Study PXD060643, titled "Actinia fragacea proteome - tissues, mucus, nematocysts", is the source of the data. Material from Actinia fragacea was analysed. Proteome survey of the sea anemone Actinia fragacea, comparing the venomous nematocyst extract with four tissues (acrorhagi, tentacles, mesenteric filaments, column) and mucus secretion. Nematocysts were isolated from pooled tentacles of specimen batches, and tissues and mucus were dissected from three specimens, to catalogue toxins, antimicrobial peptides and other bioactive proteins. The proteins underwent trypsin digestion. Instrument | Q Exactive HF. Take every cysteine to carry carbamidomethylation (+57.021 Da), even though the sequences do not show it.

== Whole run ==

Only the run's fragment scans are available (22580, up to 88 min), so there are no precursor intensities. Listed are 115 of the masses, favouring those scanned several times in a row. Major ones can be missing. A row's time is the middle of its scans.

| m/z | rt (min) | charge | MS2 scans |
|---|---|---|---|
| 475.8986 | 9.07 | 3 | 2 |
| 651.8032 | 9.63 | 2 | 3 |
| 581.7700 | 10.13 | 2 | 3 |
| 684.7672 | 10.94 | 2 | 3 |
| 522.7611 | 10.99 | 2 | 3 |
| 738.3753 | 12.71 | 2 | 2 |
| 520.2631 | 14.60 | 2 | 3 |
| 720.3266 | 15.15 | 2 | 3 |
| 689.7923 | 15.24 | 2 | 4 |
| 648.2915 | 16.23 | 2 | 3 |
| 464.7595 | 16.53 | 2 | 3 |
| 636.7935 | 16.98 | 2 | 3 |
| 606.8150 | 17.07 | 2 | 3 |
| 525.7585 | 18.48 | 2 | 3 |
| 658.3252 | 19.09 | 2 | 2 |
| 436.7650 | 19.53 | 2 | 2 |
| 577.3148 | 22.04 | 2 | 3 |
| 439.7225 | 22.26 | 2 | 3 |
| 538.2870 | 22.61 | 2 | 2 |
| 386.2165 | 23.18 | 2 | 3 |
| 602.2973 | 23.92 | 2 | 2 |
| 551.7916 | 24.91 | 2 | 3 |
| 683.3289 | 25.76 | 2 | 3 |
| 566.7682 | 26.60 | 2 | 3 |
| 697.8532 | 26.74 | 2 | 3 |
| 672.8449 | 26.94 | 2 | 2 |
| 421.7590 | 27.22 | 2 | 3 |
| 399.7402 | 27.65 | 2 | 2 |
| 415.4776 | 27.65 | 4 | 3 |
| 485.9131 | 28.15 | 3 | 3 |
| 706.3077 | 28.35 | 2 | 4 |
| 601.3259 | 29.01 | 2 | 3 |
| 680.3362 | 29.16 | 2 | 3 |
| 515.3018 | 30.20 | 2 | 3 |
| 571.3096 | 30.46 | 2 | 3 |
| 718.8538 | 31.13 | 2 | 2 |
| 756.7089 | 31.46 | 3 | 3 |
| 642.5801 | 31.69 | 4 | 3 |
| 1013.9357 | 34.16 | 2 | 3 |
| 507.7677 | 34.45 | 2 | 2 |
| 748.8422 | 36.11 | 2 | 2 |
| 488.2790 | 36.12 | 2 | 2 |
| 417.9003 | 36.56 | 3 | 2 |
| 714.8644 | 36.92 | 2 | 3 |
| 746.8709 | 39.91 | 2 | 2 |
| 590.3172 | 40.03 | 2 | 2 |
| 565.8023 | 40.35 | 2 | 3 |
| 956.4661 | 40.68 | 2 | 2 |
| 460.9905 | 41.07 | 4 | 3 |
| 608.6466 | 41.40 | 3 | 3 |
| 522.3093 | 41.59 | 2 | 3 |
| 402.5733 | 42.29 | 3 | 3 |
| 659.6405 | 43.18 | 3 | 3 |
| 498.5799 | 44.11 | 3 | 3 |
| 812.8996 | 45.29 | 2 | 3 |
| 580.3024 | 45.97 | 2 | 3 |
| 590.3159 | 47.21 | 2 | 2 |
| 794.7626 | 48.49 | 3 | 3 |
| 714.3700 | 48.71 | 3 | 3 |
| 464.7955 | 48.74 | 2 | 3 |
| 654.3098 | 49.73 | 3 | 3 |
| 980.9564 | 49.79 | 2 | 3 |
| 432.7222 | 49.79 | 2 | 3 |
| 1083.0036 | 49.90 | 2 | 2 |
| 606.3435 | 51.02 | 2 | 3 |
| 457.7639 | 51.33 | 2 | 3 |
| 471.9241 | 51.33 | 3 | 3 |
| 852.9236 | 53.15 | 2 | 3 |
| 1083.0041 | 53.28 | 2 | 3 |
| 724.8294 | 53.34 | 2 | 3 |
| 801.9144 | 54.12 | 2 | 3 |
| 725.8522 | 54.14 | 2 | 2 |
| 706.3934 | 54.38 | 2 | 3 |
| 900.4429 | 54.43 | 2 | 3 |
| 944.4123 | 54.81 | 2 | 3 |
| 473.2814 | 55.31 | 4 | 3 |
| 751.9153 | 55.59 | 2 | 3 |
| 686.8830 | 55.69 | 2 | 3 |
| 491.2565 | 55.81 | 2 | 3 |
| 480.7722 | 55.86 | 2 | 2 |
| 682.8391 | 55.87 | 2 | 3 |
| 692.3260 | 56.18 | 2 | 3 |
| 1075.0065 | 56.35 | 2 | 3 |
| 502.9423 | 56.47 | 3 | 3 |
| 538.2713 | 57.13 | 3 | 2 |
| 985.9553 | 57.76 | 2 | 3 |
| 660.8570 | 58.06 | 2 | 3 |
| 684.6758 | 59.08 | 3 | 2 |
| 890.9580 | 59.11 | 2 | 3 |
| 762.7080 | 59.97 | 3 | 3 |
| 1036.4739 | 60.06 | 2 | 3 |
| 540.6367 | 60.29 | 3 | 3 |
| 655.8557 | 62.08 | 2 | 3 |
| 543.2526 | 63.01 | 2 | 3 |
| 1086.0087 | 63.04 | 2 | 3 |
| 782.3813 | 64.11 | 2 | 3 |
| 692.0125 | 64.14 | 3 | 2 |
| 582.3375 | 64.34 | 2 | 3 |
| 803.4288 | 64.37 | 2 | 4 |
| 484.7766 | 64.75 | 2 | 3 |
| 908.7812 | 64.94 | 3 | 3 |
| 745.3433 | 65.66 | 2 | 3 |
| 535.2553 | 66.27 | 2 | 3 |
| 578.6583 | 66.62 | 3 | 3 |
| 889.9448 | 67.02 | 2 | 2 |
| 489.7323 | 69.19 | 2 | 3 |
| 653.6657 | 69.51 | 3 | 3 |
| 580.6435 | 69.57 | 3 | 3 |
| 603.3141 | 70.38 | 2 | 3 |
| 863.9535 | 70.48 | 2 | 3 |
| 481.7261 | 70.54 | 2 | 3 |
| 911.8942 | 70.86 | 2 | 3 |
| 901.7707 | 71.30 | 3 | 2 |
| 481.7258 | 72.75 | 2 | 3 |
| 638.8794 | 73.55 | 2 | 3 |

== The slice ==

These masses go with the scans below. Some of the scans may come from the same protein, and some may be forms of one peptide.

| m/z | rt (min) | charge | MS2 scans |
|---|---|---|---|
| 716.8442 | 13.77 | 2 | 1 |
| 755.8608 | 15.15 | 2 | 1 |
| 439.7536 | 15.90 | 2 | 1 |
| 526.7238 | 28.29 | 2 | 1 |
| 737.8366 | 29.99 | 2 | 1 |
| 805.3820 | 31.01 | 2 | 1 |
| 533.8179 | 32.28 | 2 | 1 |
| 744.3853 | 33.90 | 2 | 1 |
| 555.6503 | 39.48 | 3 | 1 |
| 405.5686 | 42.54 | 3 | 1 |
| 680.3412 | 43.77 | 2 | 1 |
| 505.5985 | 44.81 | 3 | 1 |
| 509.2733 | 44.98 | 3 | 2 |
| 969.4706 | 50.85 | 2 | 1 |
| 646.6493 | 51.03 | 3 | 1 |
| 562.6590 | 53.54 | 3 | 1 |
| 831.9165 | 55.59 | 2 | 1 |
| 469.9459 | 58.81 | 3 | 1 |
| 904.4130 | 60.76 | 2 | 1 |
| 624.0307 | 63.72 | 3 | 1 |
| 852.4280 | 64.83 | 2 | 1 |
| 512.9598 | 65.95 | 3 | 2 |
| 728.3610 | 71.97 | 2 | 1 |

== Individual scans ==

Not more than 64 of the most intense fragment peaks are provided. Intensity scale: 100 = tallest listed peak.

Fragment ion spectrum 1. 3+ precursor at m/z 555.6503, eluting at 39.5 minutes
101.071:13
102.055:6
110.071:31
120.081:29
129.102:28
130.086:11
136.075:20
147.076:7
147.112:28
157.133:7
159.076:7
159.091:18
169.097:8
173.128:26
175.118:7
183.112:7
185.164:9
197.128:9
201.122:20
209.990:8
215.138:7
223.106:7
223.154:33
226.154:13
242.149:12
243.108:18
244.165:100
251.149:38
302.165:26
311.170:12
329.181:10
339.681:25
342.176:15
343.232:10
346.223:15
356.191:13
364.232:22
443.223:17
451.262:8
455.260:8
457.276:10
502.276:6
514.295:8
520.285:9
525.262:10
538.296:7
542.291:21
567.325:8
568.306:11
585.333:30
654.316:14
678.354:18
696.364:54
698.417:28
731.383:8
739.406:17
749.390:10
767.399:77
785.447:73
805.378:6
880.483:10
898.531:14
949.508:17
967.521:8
Putative peptide: HIISSTGALSLQNVPK
Estimated probability: 99%
Source protein: Dihydrolipoyl dehydrogenase (LOC116287806, A0A6P8H1U8, Actinia tenebrosa)
Interpreted peaks: 101.071 Q immonium, 110.071 H immonium, 129.102 y1-H2O, 130.086 y1-NH3, 147.112 y1, 159.076 int(TG), 173.128 int(IS-CO), 183.112 int(IS-H2O), 197.128 int(VP), 201.122 int(IS), 223.154 a2, 226.154 y2-H2O, 242.149 int(LQ), 243.108 int(QN), 244.165 y2, 251.149 b2, 311.170 b6-H2O²⁺, 329.181 int(SLQ), 339.681 b7-H2O²⁺, 342.176 int(QNV), 343.232 y3, 346.223 b3-H2O, 356.191 int(LQN), 364.232 b3, 443.223 int(SLQN), 451.262 b4, 455.260 int(LQNV), 457.276 y4, 520.285 b5-H2O, 538.296 b5, 568.306 y5-NH3, 585.333 y5, 678.354 b7-H2O, 696.364 b7, 698.417 y6, 739.406 a8, 749.390 b8-H2O, 767.399 b8, 785.447 y7, 880.483 b9, 898.531 y8, 949.508 b10-H2O, 967.521 b10

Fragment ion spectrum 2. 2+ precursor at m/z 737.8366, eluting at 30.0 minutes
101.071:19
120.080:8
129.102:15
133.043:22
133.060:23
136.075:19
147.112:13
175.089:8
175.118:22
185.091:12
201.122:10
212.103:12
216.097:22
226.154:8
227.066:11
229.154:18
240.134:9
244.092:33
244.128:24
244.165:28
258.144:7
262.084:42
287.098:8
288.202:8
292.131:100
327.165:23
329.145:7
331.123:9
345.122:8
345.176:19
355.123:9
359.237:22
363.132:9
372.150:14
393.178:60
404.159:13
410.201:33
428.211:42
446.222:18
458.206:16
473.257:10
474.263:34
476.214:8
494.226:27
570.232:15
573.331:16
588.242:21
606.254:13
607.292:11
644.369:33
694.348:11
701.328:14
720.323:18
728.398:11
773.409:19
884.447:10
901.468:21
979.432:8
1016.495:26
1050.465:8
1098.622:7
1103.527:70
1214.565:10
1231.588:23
Putative peptide: DQQSDQEAVDAIR
Estimated probability: 90%
Source protein: Structural maintenance of chromosomes protein (LOC116286877, A0A6P8H0W8, Actinia tenebrosa)
Interpreted peaks: 101.071 Q immonium, 175.118 y1, 216.097 a2, 227.066 b2-NH3, 244.092 b2, 288.202 y2, 329.145 int(QEA), 331.123 int(QSD), 355.123 b3-NH3, 359.237 y3, 372.150 b3, 428.211 int(QEAV), 474.263 y4, 573.331 y5, 607.292 y11-H2O²⁺, 644.369 y6, 773.409 y7, 884.447 y8-NH3, 901.468 y8, 1016.495 y9, 1103.527 y10, 1214.565 y11-NH3, 1231.588 y11

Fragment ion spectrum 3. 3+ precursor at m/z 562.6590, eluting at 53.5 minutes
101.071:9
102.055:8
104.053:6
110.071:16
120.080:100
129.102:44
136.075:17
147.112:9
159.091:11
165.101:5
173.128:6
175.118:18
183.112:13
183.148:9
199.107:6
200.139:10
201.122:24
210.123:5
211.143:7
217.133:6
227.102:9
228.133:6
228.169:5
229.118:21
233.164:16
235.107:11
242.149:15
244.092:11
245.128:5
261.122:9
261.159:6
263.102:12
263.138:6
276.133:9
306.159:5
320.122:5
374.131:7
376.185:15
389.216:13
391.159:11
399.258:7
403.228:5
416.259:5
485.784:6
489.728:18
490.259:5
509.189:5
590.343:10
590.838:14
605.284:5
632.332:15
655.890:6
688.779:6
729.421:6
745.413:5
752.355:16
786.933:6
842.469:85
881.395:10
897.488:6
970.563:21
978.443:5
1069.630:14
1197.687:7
Putative peptide: LDFIQVKPISEQLR
Estimated probability: 99%
Source protein: Structural maintenance of chromosomes protein (LOC116286877, A0A6P8H0W8, Actinia tenebrosa)
Interpreted peaks: 101.071 Q immonium, 102.055 E immonium, 120.080 F immonium, 175.118 y1, 183.148 int(PI-CO), 200.139 int(QV-CO), 201.122 a2, 211.143 int(PI), 228.133 int(QV), 228.169 int(VK), 229.118 b2, 233.164 int(FI-CO), 235.107 int(DF-CO), 242.149 int(IQ), 261.159 int(FI), 263.102 int(DF), 376.185 b3, 389.216 int(FIQ), 416.259 y3, 485.784 y8²⁺, 590.343 y10-H2O²⁺, 590.838 y10-NH3²⁺, 632.332 y5, 655.890 y11²⁺, 729.421 y12²⁺, 745.413 y6, 786.933 y13²⁺, 842.469 y7, 970.563 y8, 1069.630 y9, 1197.687 y10

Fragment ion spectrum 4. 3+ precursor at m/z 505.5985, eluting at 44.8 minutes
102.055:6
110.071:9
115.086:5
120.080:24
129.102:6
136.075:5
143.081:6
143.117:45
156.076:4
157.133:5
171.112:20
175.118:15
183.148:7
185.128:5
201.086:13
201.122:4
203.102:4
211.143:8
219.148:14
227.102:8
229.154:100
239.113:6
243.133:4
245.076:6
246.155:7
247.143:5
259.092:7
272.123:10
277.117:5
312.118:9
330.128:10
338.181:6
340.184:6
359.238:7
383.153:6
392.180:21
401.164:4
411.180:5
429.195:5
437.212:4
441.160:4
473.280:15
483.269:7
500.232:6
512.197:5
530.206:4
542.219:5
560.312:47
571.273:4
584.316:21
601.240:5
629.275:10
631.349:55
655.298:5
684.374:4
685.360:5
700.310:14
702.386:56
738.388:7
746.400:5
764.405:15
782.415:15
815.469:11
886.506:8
Putative peptide: AVEEAEALAASNLAR
Estimated probability: 99%
Source protein: Myosin heavy chain, striated muscle-like isoform X1 (LOC116299520, A0A6P8IE54, Actinia tenebrosa)
Interpreted peaks: 102.055 E immonium, 115.086 int(AA-CO), 143.081 int(AA), 143.117 a2, 157.133 int(AL-CO), 171.112 b2, 175.118 y1, 185.128 int(AL), 201.086 int(EA), 246.155 y2, 259.092 int(EE), 272.123 int(AEA), 312.118 int(EEA-H2O), 330.128 int(EEA), 359.238 y3, 401.164 int(EAEA), 429.195 b4, 473.280 y4, 500.232 b5, 560.312 y5, 629.275 b6, 631.349 y6, 684.374 y7-H2O, 685.360 y7-NH3, 700.310 b7, 702.386 y7, 815.469 y8, 886.506 y9

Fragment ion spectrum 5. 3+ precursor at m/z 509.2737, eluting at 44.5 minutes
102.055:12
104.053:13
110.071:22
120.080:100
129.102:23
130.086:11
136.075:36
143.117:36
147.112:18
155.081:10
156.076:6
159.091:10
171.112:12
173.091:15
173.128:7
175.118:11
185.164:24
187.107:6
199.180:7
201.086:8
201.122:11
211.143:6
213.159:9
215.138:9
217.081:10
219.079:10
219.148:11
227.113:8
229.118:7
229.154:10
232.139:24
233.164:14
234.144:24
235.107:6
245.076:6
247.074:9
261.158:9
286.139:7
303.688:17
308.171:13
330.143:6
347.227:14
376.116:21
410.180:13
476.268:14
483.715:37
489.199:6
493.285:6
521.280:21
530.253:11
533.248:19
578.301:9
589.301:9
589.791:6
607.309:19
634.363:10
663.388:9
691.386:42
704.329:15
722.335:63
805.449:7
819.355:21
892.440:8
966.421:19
Putative peptide: LGHVGGIGIDMEISK
Estimated probability: 99%
Source protein: Dihydrolipoyl dehydrogenase (LOC116287806, A0A6P8H1U8, Actinia tenebrosa)
Interpreted peaks: 102.055 E immonium, 104.053 M immonium, 110.071 H immonium, 129.102 y1-H2O, 130.086 y1-NH3, 143.117 a2, 147.112 y1, 171.112 b2, 234.144 y2, 286.139 int(GID), 308.171 b3, 347.227 y3, 376.116 int(DME), 476.268 y4, 489.199 int(IDME), 493.285 a6, 521.280 b6, 589.301 y5-H2O, 607.309 y5, 634.363 b7, 663.388 a8, 691.386 b8, 704.329 y6-H2O, 722.335 y6, 892.440 y8

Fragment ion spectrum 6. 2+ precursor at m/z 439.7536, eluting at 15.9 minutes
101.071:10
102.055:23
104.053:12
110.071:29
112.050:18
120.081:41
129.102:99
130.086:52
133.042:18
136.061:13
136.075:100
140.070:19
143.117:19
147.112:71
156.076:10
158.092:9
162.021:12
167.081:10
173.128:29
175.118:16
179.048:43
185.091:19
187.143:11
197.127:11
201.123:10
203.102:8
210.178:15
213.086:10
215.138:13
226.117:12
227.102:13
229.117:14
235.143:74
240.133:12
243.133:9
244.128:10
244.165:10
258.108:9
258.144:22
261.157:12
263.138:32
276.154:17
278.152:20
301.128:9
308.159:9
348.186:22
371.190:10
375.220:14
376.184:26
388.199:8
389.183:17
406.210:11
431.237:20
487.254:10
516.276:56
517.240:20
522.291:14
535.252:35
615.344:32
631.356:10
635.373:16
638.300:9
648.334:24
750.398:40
Putative peptide: KDIFDLK
Estimated probability: 98%
Source protein: Uncharacterized protein LOC116307818 (LOC116307818, A0A6P8JB94, Actinia tenebrosa)
Interpreted peaks: 120.081 F immonium, 129.102 y1-H2O, 130.086 y1-NH3, 147.112 y1, 226.117 b2-H2O, 227.102 b2-NH3, 244.128 b2, 375.220 y3, 376.184 int(DIF), 431.237 precursor-NH3²⁺, 487.254 b4-NH3, 522.291 y4, 635.373 y5, 750.398 y6

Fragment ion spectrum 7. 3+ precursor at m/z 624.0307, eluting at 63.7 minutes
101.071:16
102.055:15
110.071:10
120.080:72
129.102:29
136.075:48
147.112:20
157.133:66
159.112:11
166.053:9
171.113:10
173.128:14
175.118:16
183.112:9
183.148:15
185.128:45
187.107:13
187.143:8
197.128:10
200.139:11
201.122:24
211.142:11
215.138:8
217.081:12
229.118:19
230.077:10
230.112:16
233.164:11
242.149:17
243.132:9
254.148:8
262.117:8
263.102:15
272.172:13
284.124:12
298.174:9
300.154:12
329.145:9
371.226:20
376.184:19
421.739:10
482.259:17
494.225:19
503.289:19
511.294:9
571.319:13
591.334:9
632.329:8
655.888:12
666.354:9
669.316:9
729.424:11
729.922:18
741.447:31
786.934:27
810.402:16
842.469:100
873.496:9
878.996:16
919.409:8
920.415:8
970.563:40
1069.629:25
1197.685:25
Relative to scan 3, this peptide measures about 184.12 Da heavier. The peaks in common include that scan's y5, y7, y8, y9, y10, y11²⁺, y12²⁺ and y13²⁺.
Putative peptide: LALDFIQVKPISEQLR
Estimated probability: 98%
Source protein: Structural maintenance of chromosomes protein (LOC116286877, A0A6P8H0W8, Actinia tenebrosa)
Interpreted peaks: 101.071 Q immonium, 102.055 E immonium, 120.080 F immonium, 157.133 a2, 173.128 int(IS-CO), 175.118 y1, 183.112 int(IS-H2O), 183.148 int(PI-CO), 185.128 b2, 201.122 int(IS), 211.142 int(PI), 217.081 int(SE), 229.118 int(LD), 242.149 int(IQ), 263.102 int(DF), 298.174 int(PIS), 300.154 int(ALD), 376.184 int(LDF), 421.739 y7²⁺, 632.329 y5, 655.888 y11²⁺, 729.424 y12²⁺, 729.922 y12²⁺ M+1, 786.934 y13²⁺, 842.469 y7, 878.996 y15²⁺, 970.563 y8, 1069.629 y9, 1197.685 y10

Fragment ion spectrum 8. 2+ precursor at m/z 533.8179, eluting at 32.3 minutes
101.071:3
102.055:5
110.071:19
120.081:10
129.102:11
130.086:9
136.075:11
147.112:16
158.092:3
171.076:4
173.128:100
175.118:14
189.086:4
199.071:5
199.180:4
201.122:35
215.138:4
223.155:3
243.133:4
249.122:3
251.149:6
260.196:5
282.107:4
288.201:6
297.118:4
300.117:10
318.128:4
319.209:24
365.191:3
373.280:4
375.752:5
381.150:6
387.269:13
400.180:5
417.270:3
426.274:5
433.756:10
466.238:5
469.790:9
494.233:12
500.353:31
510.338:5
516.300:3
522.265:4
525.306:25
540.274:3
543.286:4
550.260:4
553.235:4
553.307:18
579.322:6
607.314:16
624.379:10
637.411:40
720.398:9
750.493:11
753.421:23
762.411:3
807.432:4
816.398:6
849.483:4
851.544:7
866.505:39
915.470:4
Putative peptide: SLLENHLLK
Estimated probability: 99%
Source protein: 14-3-3-like protein 2 (LOC116301142, A0A6P8IGQ7, Actinia tenebrosa)
Interpreted peaks: 102.055 E immonium, 110.071 H immonium, 129.102 y1-H2O, 130.086 y1-NH3, 147.112 y1, 173.128 a2, 201.122 b2, 215.138 int(LE-CO), 223.155 int(HL-CO), 243.133 int(LE), 251.149 int(HL), 260.196 y2, 365.191 int(NHL), 373.280 y3, 381.150 int(ENH), 433.756 y7²⁺, 494.233 int(LENH), 510.338 y4, 525.306 precursor-NH3²⁺, 624.379 y5, 753.421 y6, 807.432 b7, 849.483 y7-NH3, 866.505 y7

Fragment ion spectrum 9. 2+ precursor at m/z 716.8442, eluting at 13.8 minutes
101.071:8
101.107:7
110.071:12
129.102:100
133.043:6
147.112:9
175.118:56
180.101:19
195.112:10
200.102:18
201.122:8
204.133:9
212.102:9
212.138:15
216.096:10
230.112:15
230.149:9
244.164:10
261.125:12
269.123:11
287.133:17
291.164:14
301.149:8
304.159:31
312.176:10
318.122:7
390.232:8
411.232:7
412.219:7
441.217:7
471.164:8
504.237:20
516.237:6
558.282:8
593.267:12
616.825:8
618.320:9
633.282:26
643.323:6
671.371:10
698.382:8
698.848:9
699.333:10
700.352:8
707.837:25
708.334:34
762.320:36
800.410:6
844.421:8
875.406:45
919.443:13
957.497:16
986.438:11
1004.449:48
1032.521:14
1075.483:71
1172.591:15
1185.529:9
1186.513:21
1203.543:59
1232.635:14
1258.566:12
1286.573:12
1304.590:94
Putative peptide: unknown

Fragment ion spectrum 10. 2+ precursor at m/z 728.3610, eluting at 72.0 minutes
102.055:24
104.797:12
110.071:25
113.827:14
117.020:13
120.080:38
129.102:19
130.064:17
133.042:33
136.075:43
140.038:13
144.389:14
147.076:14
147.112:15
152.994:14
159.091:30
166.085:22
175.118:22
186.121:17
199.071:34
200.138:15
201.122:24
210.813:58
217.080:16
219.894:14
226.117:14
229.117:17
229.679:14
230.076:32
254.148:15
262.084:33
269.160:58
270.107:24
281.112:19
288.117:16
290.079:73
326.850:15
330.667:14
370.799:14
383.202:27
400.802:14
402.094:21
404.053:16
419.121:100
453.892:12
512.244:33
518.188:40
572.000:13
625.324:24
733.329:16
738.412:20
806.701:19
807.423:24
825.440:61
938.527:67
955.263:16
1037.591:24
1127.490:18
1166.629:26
Putative peptide: CEEVLSLLENHL
Estimated probability: 99%
Source protein: 14-3-3-like protein 2 (LOC116301142, A0A6P8IGQ7, Actinia tenebrosa)
Interpreted peaks: 102.055 E immonium, 110.071 H immonium, 133.042 a1, 201.122 int(LS), 229.117 int(EV), 262.084 a2, 269.160 y2, 290.079 b2, 383.202 y3, 419.121 b3, 512.244 y4, 518.188 b4, 625.324 y5, 738.412 y6, 807.423 y7-H2O, 825.440 y7, 938.527 y8, 1037.591 y9, 1166.629 y10

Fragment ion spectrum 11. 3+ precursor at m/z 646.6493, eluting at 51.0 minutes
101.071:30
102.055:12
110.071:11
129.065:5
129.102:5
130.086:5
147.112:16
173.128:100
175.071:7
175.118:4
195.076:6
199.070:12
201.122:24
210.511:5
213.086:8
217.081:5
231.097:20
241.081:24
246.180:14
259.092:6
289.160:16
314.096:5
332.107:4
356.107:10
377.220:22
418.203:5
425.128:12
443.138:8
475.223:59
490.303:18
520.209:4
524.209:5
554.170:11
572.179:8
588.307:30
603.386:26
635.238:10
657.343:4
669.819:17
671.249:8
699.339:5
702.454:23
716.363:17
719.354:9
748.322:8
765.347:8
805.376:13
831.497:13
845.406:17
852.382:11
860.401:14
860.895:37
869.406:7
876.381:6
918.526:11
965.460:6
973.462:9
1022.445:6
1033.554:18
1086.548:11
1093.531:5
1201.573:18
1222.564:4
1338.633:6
Putative peptide: SLQGDVHDLQEQLGEGGR
Estimated probability: 99%
Source protein: Myosin heavy chain, striated muscle-like isoform X1 (LOC116299520, A0A6P8IE54, Actinia tenebrosa)
Interpreted peaks: 101.071 Q immonium, 102.055 E immonium, 110.071 H immonium, 173.128 a2, 175.118 y1, 201.122 b2, 289.160 y3, 418.203 y4, 475.223 y5, 588.307 y6, 669.819 y12²⁺, 699.339 y7-NH3, 716.363 y7, 719.354 y13²⁺, 805.376 y15²⁺, 845.406 y8, 852.382 b8, 860.401 y16-H2O²⁺, 860.895 y16-NH3²⁺, 869.406 y16²⁺, 965.460 b9, 973.462 y9, 1086.548 y10, 1093.531 b10, 1201.573 y11, 1222.564 b11, 1338.633 y12

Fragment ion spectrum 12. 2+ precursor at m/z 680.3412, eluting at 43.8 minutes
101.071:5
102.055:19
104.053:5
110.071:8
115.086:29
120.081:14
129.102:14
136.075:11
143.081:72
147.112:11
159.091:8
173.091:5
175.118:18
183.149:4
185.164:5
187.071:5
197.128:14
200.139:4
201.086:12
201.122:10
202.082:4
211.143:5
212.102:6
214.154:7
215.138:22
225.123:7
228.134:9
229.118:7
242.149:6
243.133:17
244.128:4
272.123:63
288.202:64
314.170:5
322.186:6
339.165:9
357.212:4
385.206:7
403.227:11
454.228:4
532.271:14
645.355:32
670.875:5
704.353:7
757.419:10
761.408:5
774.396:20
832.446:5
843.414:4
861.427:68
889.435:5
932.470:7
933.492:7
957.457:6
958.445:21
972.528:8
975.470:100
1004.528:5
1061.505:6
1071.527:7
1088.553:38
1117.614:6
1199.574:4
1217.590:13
Putative peptide: AAELNSELEDLR
Estimated probability: 99%
Source protein: Myosin heavy chain, striated muscle-like isoform X1 (LOC116299520, A0A6P8IE54, Actinia tenebrosa)
Interpreted peaks: 102.055 E immonium, 115.086 a2, 143.081 b2, 173.091 int(AE-CO), 175.118 y1, 200.139 int(LN-CO), 201.086 int(AE), 201.122 int(DL-CO), 202.082 int(NS), 215.138 int(EL-CO), 225.123 int(EL-H2O), 228.134 int(LN), 229.118 int(DL), 243.133 int(EL), 244.128 a3, 272.123 b3, 288.202 y2, 314.170 int(AEL), 357.212 a4, 385.206 b4, 403.227 y3, 532.271 y4, 645.355 y5, 774.396 y6, 843.414 y7-H2O, 861.427 y7, 958.445 y8-NH3, 975.470 y8, 1071.527 y9-NH3, 1088.553 y9, 1199.574 y10-H2O, 1217.590 y10

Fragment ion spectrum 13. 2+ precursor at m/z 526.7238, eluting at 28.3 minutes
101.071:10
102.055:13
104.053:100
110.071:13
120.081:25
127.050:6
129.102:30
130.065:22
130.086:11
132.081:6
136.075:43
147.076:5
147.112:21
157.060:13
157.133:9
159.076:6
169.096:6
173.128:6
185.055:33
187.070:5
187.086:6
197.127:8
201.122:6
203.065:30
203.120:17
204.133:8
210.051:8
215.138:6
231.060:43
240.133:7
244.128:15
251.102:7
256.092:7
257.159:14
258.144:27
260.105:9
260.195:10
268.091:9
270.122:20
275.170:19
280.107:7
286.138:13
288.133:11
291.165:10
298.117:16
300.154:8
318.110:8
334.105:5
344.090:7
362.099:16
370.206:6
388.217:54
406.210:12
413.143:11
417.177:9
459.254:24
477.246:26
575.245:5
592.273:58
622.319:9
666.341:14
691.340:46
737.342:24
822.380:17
Putative peptide: DDMVDAMQK
Estimated probability: 99%
Source protein: 14-3-3-like protein 2 (LOC116301142, A0A6P8IGQ7, Actinia tenebrosa)
Interpreted peaks: 101.071 Q immonium, 104.053 M immonium, 129.102 y1-H2O, 130.086 y1-NH3, 147.112 y1, 159.076 int(DA-CO), 187.070 int(DA), 203.065 a2, 231.060 b2, 257.159 y2-H2O, 258.144 y2-NH3, 260.105 int(MQ), 275.170 y2, 286.138 int(VDA), 318.110 int(DAM), 334.105 a3, 344.090 b3-H2O, 362.099 b3, 406.210 y3, 417.177 int(MVDA), 477.246 y4, 575.245 y5-NH3, 592.273 y5, 691.340 y6, 822.380 y7

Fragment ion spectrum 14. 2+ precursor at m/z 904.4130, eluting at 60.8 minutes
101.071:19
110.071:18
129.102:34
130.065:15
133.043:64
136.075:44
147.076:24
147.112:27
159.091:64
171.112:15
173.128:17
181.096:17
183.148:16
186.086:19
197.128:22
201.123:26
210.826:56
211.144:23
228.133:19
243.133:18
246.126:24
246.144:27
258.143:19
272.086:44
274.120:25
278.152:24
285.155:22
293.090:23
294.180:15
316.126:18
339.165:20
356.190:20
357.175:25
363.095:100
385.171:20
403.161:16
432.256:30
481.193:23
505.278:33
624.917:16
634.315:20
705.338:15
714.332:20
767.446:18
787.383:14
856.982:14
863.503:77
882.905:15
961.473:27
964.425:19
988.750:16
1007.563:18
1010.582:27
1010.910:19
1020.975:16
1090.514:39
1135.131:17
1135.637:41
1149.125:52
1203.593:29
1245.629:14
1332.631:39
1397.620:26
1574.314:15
Putative peptide: SDCIELENNVENLMK
Estimated probability: 99%
Source protein: Myosin heavy chain, striated muscle-like isoform X1 (LOC116299520, A0A6P8IE54, Actinia tenebrosa)
Interpreted peaks: 129.102 y1-H2O, 133.043 C(cam) immonium, 147.112 y1, 278.152 y2, 363.095 b3, 505.278 y4, 634.315 y5, 961.473 y8, 1090.514 y9, 1203.593 y10, 1332.631 y11

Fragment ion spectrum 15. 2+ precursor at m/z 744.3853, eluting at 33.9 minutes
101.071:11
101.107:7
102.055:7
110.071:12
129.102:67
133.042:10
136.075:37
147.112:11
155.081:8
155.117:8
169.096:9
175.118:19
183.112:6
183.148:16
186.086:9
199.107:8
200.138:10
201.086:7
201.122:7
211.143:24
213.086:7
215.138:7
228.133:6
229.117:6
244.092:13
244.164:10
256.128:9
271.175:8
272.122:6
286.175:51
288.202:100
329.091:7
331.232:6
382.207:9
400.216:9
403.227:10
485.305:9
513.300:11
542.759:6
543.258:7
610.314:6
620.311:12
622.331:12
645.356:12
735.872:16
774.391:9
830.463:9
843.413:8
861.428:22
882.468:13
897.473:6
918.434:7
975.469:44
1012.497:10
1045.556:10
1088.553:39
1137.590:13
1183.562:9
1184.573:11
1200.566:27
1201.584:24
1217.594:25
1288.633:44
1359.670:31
Compared with scan 12, this peptide measures about 128.09 Da heavier. Shared peaks include that scan's y2, y3, y5, y6, y7, y8, y9 and y10. Moved by the same mass: that scan's b2 to 271.175 (b3 here), b3 to 400.216 (b4 here), b4 to 513.300 (b5 here).
Putative peptide: KAAELNSELEDLR
Estimated probability: 99%
Source protein: Myosin heavy chain, striated muscle-like isoform X1 (LOC116299520, A0A6P8IE54, Actinia tenebrosa)
Interpreted peaks: 101.107 a1, 102.055 E immonium, 175.118 y1, 183.112 b2-NH3, 200.138 b2, 201.086 int(AE), 201.122 int(DL-CO), 228.133 int(LN), 229.117 int(DL), 271.175 b3, 272.122 int(AAE), 288.202 y2, 382.207 b4-H2O, 400.216 b4, 403.227 y3, 485.305 a5, 513.300 b5, 610.314 b6-NH3, 645.356 y5, 735.872 precursor-NH3²⁺, 774.391 y6, 843.413 b8, 861.428 y7, 975.469 y8, 1088.553 y9, 1200.566 b11, 1217.594 y10, 1288.633 y11, 1359.670 y12

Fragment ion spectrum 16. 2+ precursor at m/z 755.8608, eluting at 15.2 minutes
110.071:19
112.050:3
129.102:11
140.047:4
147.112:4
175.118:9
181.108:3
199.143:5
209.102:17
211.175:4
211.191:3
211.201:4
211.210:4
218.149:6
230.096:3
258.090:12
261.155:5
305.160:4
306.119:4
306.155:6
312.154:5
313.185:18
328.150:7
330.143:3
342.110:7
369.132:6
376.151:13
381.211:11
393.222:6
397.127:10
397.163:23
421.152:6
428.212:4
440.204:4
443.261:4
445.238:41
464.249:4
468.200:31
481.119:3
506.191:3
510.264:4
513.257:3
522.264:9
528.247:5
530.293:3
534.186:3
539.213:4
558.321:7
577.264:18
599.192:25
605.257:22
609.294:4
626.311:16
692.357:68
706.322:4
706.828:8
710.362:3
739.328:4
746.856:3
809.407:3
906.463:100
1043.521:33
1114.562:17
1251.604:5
Putative peptide: VCHAHPTVSEAFR
Estimated probability: 90%
Source protein: Dihydrolipoyl dehydrogenase (LOC116287806, A0A6P8H1U8, Actinia tenebrosa)
Interpreted peaks: 110.071 H immonium, 175.118 y1, 181.108 int(HA-CO), 209.102 int(HA), 305.160 y2-NH3, 306.155 int(AHP), 369.132 int(CHA), 393.222 y3, 397.163 b3, 440.204 a4, 468.200 b4, 506.191 int(CHAH), 513.257 y9-H2O²⁺, 522.264 y4, 577.264 a5, 605.257 b5, 609.294 y5, 626.311 y11²⁺, 706.322 y12²⁺, 746.856 precursor-H2O²⁺, 809.407 y7, 906.463 y8, 1043.521 y9, 1114.562 y10, 1251.604 y11

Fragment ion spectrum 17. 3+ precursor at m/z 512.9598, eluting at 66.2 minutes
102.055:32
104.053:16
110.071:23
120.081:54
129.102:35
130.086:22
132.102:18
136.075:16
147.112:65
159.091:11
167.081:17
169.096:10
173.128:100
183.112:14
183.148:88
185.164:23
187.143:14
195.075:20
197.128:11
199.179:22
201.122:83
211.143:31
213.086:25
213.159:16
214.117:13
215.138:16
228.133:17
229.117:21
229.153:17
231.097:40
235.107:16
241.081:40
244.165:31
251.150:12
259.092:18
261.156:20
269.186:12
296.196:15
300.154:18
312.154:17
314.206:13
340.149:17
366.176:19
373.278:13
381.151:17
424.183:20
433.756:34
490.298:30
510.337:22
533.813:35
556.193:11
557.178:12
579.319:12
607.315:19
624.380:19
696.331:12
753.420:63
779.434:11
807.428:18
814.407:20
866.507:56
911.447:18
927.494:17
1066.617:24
Against scan 8, this peptide measures about 470.24 Da heavier. Shared peaks include scan 8's y1, y3, y4, y5, y6, y7 and y7²⁺.
Putative peptide: EEVLSLLENHLLK
Estimated probability: 99%
Source protein: 14-3-3-like protein 2 (LOC116301142, A0A6P8IGQ7, Actinia tenebrosa)
Interpreted peaks: 102.055 a1, 110.071 H immonium, 129.102 y1-H2O, 130.086 y1-NH3, 147.112 y1, 187.143 y3²⁺, 231.097 a2, 241.081 b2-H2O, 259.092 b2, 296.196 int(LSL-H2O), 314.206 int(LSL), 340.149 b3-H2O, 373.278 y3, 381.151 int(ENH), 433.756 y7²⁺, 490.298 y8²⁺, 510.337 y4, 533.813 y9²⁺, 624.380 y5, 753.420 y6, 866.507 y7, 1066.617 y9

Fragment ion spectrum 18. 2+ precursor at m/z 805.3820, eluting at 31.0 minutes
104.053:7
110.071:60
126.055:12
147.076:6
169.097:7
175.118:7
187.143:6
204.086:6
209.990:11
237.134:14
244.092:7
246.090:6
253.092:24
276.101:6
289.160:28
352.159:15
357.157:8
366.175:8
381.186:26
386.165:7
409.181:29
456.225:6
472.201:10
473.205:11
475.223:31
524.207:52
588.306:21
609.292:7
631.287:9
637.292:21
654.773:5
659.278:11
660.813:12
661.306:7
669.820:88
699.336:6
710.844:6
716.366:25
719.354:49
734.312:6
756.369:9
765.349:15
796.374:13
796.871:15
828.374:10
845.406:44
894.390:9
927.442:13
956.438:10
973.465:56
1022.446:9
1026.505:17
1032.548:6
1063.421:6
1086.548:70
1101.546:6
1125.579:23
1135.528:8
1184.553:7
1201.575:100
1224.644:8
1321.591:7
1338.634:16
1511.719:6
Compared with scan 11, this peptide measures about 328.18 Da lighter. The peaks in common include scan 11's y7, y8, y9, y10, y11, y12, y12²⁺ and y13²⁺. Shifted by that mass: scan 11's b8 to 524.207 (b5 here), b9 to 637.292 (b6 here), b10 to 765.349 (b7 here), b11 to 894.390 (b8 here).
Putative peptide: GDVHDLQEQLGEGGR
Estimated probability: 99%
Source protein: Myosin heavy chain, striated muscle-like isoform X1 (LOC116299520, A0A6P8IE54, Actinia tenebrosa)
Interpreted peaks: 110.071 H immonium, 175.118 y1, 237.134 int(VH), 244.092 int(GEG), 253.092 int(HD), 289.160 y3, 352.159 int(DVH), 366.175 int(HDL), 381.186 a4, 386.165 int(QEQ), 409.181 b4, 475.223 y5, 524.207 b5, 588.306 y6, 609.292 a6, 637.292 b6, 660.813 y12-H2O²⁺, 661.306 b12²⁺, 669.820 y12²⁺, 699.336 y7-NH3, 710.844 y13-NH3²⁺, 716.366 y7, 719.354 y13²⁺, 765.349 b7, 796.374 precursor-H2O²⁺, 796.871 precursor-NH3²⁺, 828.374 y8-NH3, 845.406 y8, 894.390 b8, 956.438 y9-NH3, 973.465 y9, 1022.446 b9, 1086.548 y10, 1135.528 b10, 1184.553 y11-NH3, 1201.575 y11, 1321.591 b12, 1338.634 y12

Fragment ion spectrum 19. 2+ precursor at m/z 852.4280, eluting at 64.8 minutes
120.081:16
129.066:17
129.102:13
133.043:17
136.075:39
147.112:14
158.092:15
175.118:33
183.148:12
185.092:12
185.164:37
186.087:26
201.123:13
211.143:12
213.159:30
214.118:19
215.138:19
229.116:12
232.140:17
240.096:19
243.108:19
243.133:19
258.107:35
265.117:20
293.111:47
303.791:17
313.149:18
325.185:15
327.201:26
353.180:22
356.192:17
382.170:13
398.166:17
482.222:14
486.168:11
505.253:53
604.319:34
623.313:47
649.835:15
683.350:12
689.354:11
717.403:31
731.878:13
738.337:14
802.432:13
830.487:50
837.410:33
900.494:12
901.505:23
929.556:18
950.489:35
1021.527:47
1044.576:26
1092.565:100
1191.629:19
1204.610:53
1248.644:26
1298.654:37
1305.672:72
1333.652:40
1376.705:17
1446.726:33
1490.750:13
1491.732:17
Putative peptide: EQLECDVLLVCIGR
Estimated probability: 99%
Source protein: Dihydrolipoyl dehydrogenase (LOC116287806, A0A6P8H1U8, Actinia tenebrosa)
Interpreted peaks: 133.043 C(cam) immonium, 158.092 y1-NH3, 175.118 y1, 232.140 y2, 240.096 b2-H2O, 258.107 b2, 353.180 b3-H2O, 482.222 b4-H2O, 505.253 y4, 604.319 y5, 717.403 y6, 830.487 y7, 929.556 y8, 1044.576 y9, 1204.610 y10, 1333.652 y11, 1446.726 y12

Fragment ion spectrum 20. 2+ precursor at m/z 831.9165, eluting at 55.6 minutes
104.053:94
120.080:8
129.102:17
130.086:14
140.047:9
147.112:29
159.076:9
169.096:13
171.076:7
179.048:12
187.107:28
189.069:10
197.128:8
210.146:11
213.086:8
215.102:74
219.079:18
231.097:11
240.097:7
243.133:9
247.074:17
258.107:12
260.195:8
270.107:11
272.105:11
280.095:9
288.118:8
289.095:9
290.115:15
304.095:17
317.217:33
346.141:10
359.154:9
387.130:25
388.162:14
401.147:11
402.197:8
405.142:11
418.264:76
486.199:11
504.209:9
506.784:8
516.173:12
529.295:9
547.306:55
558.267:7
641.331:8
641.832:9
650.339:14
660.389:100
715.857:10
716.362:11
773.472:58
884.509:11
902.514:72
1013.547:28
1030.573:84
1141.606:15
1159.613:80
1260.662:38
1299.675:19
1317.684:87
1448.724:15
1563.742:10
Putative peptide: unidentified

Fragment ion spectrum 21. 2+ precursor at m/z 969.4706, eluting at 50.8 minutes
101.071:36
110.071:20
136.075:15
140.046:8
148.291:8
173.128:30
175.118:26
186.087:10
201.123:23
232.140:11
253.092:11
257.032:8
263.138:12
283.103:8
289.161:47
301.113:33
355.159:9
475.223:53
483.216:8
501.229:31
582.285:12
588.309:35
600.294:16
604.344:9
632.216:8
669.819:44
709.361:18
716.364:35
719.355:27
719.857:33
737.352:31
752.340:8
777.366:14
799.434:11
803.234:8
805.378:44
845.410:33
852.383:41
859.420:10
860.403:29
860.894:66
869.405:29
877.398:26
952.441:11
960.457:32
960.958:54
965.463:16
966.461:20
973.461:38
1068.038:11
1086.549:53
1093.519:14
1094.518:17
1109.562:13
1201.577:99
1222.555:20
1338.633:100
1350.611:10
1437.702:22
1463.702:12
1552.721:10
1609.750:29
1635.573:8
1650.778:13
The same neutral mass as scan 11, at another charge and at about the same time. Recurring here: scan 11's y9, y10, y11, y12, y12²⁺, y13²⁺, y15²⁺ and y16²⁺.
Putative peptide: SLQGDVHDLQEQLGEGGR
Estimated probability: 99%
Source protein: Myosin heavy chain, striated muscle-like isoform X1 (LOC116299520, A0A6P8IE54, Actinia tenebrosa)
Interpreted peaks: 101.071 Q immonium, 110.071 H immonium, 173.128 a2, 175.118 y1, 186.087 int(QG), 201.123 b2, 232.140 y2, 253.092 int(HD), 289.161 y3, 301.113 int(QGD), 475.223 y5, 483.216 b5-H2O, 501.229 b5, 582.285 b6-H2O, 588.309 y6, 600.294 b6, 669.819 y12²⁺, 709.361 a7, 716.364 y7, 719.355 y13²⁺, 719.857 y13²⁺ M+1, 737.352 b7, 805.378 y15²⁺, 845.410 y8, 852.383 b8, 860.403 y16-H2O²⁺, 860.894 y16-NH3²⁺, 869.405 y16²⁺, 960.457 precursor-H2O²⁺, 960.958 precursor-NH3²⁺, 965.463 b9, 973.461 y9, 1086.549 y10, 1093.519 b10, 1094.518 b10 M+1, 1201.577 y11, 1222.555 b11, 1338.633 y12, 1350.611 b12, 1437.702 y13, 1463.702 b13, 1552.721 y14, 1609.750 y15

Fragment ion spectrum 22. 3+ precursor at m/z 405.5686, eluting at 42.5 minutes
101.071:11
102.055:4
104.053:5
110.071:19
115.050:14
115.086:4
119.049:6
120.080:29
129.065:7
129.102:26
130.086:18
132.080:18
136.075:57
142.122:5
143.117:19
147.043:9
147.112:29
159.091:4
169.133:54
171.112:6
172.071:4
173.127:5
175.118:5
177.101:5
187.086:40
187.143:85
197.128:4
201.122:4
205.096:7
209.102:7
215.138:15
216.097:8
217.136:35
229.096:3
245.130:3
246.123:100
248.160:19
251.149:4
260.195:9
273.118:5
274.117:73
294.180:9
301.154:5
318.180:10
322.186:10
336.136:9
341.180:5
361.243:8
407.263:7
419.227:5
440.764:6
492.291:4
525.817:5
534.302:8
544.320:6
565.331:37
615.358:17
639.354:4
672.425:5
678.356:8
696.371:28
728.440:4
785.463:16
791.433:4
Putative peptide: TLTNGIAHLFK
Estimated probability: 99%
Source protein: Dihydrolipoyl dehydrogenase (LOC116287806, A0A6P8H1U8, Actinia tenebrosa)
Interpreted peaks: 110.071 H immonium, 120.080 F immonium, 129.102 y1-H2O, 130.086 y1-NH3, 147.112 y1, 187.143 a2, 197.128 b2-H2O, 215.138 b2, 273.118 int(TNG), 294.180 y2, 322.186 int(IAH), 407.263 y3, 544.320 y4, 615.358 y5, 728.440 y6, 785.463 y7

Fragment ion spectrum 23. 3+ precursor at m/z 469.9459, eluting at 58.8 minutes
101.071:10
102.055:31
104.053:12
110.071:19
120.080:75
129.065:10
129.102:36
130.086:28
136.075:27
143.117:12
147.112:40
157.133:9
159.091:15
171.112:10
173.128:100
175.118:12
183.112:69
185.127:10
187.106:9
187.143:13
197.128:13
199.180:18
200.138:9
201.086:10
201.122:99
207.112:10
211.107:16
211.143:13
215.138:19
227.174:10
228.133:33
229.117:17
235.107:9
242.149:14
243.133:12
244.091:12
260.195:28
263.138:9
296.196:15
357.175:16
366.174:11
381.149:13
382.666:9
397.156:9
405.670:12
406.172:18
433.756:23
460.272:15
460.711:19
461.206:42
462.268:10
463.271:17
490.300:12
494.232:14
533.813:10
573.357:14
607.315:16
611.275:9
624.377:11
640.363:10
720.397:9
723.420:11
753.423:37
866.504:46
Against scan 17, this peptide measures about 129.04 Da lighter. Shared peaks include scan 17's y1, y3²⁺, y5, y6, y7, y7²⁺, y8²⁺ and y9²⁺.
Putative peptide: EVLSLLENHLLK
Estimated probability: 99%
Source protein: 14-3-3-like protein 2 (LOC116301142, A0A6P8IGQ7, Actinia tenebrosa)
Interpreted peaks: 102.055 a1, 110.071 H immonium, 129.102 y1-H2O, 130.086 y1-NH3, 147.112 y1, 187.143 y3²⁺, 201.122 a2, 211.107 b2-H2O, 229.117 b2, 260.195 y2, 357.175 int(LEN), 381.149 int(ENH), 433.756 y7²⁺, 490.300 y8²⁺, 494.232 int(LENH), 533.813 y9²⁺, 624.377 y5, 753.423 y6, 866.504 y7

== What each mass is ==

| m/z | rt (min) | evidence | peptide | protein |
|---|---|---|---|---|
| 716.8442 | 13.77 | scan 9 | unlabelled | - |
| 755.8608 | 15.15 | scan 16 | VCHAHPTVSEAFR | Dihydrolipoyl dehydrogenase (A0A6P8H1U8) |
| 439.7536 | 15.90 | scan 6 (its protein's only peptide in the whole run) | KDIFDLK | Uncharacterized protein LOC116307818 (A0A6P8JB94) (rests on one peptide) |
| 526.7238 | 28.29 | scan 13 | DDMVDAMQK | 14-3-3-like protein 2 (A0A6P8IGQ7) |
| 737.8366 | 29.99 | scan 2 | DQQSDQEAVDAIR | Structural maintenance of chromosomes protein (A0A6P8H0W8) |
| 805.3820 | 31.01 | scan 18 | GDVHDLQEQLGEGGR | Myosin heavy chain, striated muscle-like isoform X1 (A0A6P8IE54) |
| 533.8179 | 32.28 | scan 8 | SLLENHLLK | 14-3-3-like protein 2 (A0A6P8IGQ7) |
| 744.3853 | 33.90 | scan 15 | KAAELNSELEDLR | Myosin heavy chain, striated muscle-like isoform X1 (A0A6P8IE54) |
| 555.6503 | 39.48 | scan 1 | HIISSTGALSLQNVPK | Dihydrolipoyl dehydrogenase (A0A6P8H1U8) |
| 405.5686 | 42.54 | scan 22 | TLTNGIAHLFK | Dihydrolipoyl dehydrogenase (A0A6P8H1U8) |
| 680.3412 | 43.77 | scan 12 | AAELNSELEDLR | Myosin heavy chain, striated muscle-like isoform X1 (A0A6P8IE54) |
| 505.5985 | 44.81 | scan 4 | AVEEAEALAASNLAR | Myosin heavy chain, striated muscle-like isoform X1 (A0A6P8IE54) |
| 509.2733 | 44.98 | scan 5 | LGHVGGIGIDMEISK | Dihydrolipoyl dehydrogenase (A0A6P8H1U8) |
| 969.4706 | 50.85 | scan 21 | SLQGDVHDLQEQLGEGGR | Myosin heavy chain, striated muscle-like isoform X1 (A0A6P8IE54) |
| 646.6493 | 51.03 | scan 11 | SLQGDVHDLQEQLGEGGR | Myosin heavy chain, striated muscle-like isoform X1 (A0A6P8IE54) |
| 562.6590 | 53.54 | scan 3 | LDFIQVKPISEQLR | Structural maintenance of chromosomes protein (A0A6P8H0W8) |
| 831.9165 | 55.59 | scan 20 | unlabelled | - |
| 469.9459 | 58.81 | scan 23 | EVLSLLENHLLK | 14-3-3-like protein 2 (A0A6P8IGQ7) |
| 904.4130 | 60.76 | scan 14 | SDCIELENNVENLMK | Myosin heavy chain, striated muscle-like isoform X1 (A0A6P8IE54) |
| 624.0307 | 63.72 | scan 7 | LALDFIQVKPISEQLR | Structural maintenance of chromosomes protein (A0A6P8H0W8) |
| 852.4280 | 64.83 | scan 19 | EQLECDVLLVCIGR | Dihydrolipoyl dehydrogenase (A0A6P8H1U8) |
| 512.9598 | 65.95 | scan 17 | EEVLSLLENHLLK | 14-3-3-like protein 2 (A0A6P8IGQ7) |
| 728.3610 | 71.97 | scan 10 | CEEVLSLLENHL | 14-3-3-like protein 2 (A0A6P8IGQ7) |

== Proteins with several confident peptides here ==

- Scans 1, 5, 16, 19 and 22: 5 peptides of Dihydrolipoyl dehydrogenase (LOC116287806, A0A6P8H1U8, Actinia tenebrosa). These scans cover residues 135-145, 201-216, 247-261, 304-317 and 485-497 of its 511 residues.
- Scans 2, 3 and 7: 3 peptides of Structural maintenance of chromosomes protein (LOC116286877, A0A6P8H0W8, Actinia tenebrosa). These scans cover residues 397-409 and 568-583 of its 1231 residues.
- Scans 4, 11, 12, 14, 15, 18 and 21: 6 peptides of Myosin heavy chain, striated muscle-like isoform X1 (LOC116299520, A0A6P8IE54, Actinia tenebrosa). These scans cover residues 1494-1511, 1610-1624, 1667-1679 and 1871-1885 of its 1948 residues.
- Scans 8, 10, 13, 17 and 23: 5 peptides of 14-3-3-like protein 2 (LOC116301142, A0A6P8IGQ7, Actinia tenebrosa). These scans cover residues 22-30 and 96-109 of its 249 residues.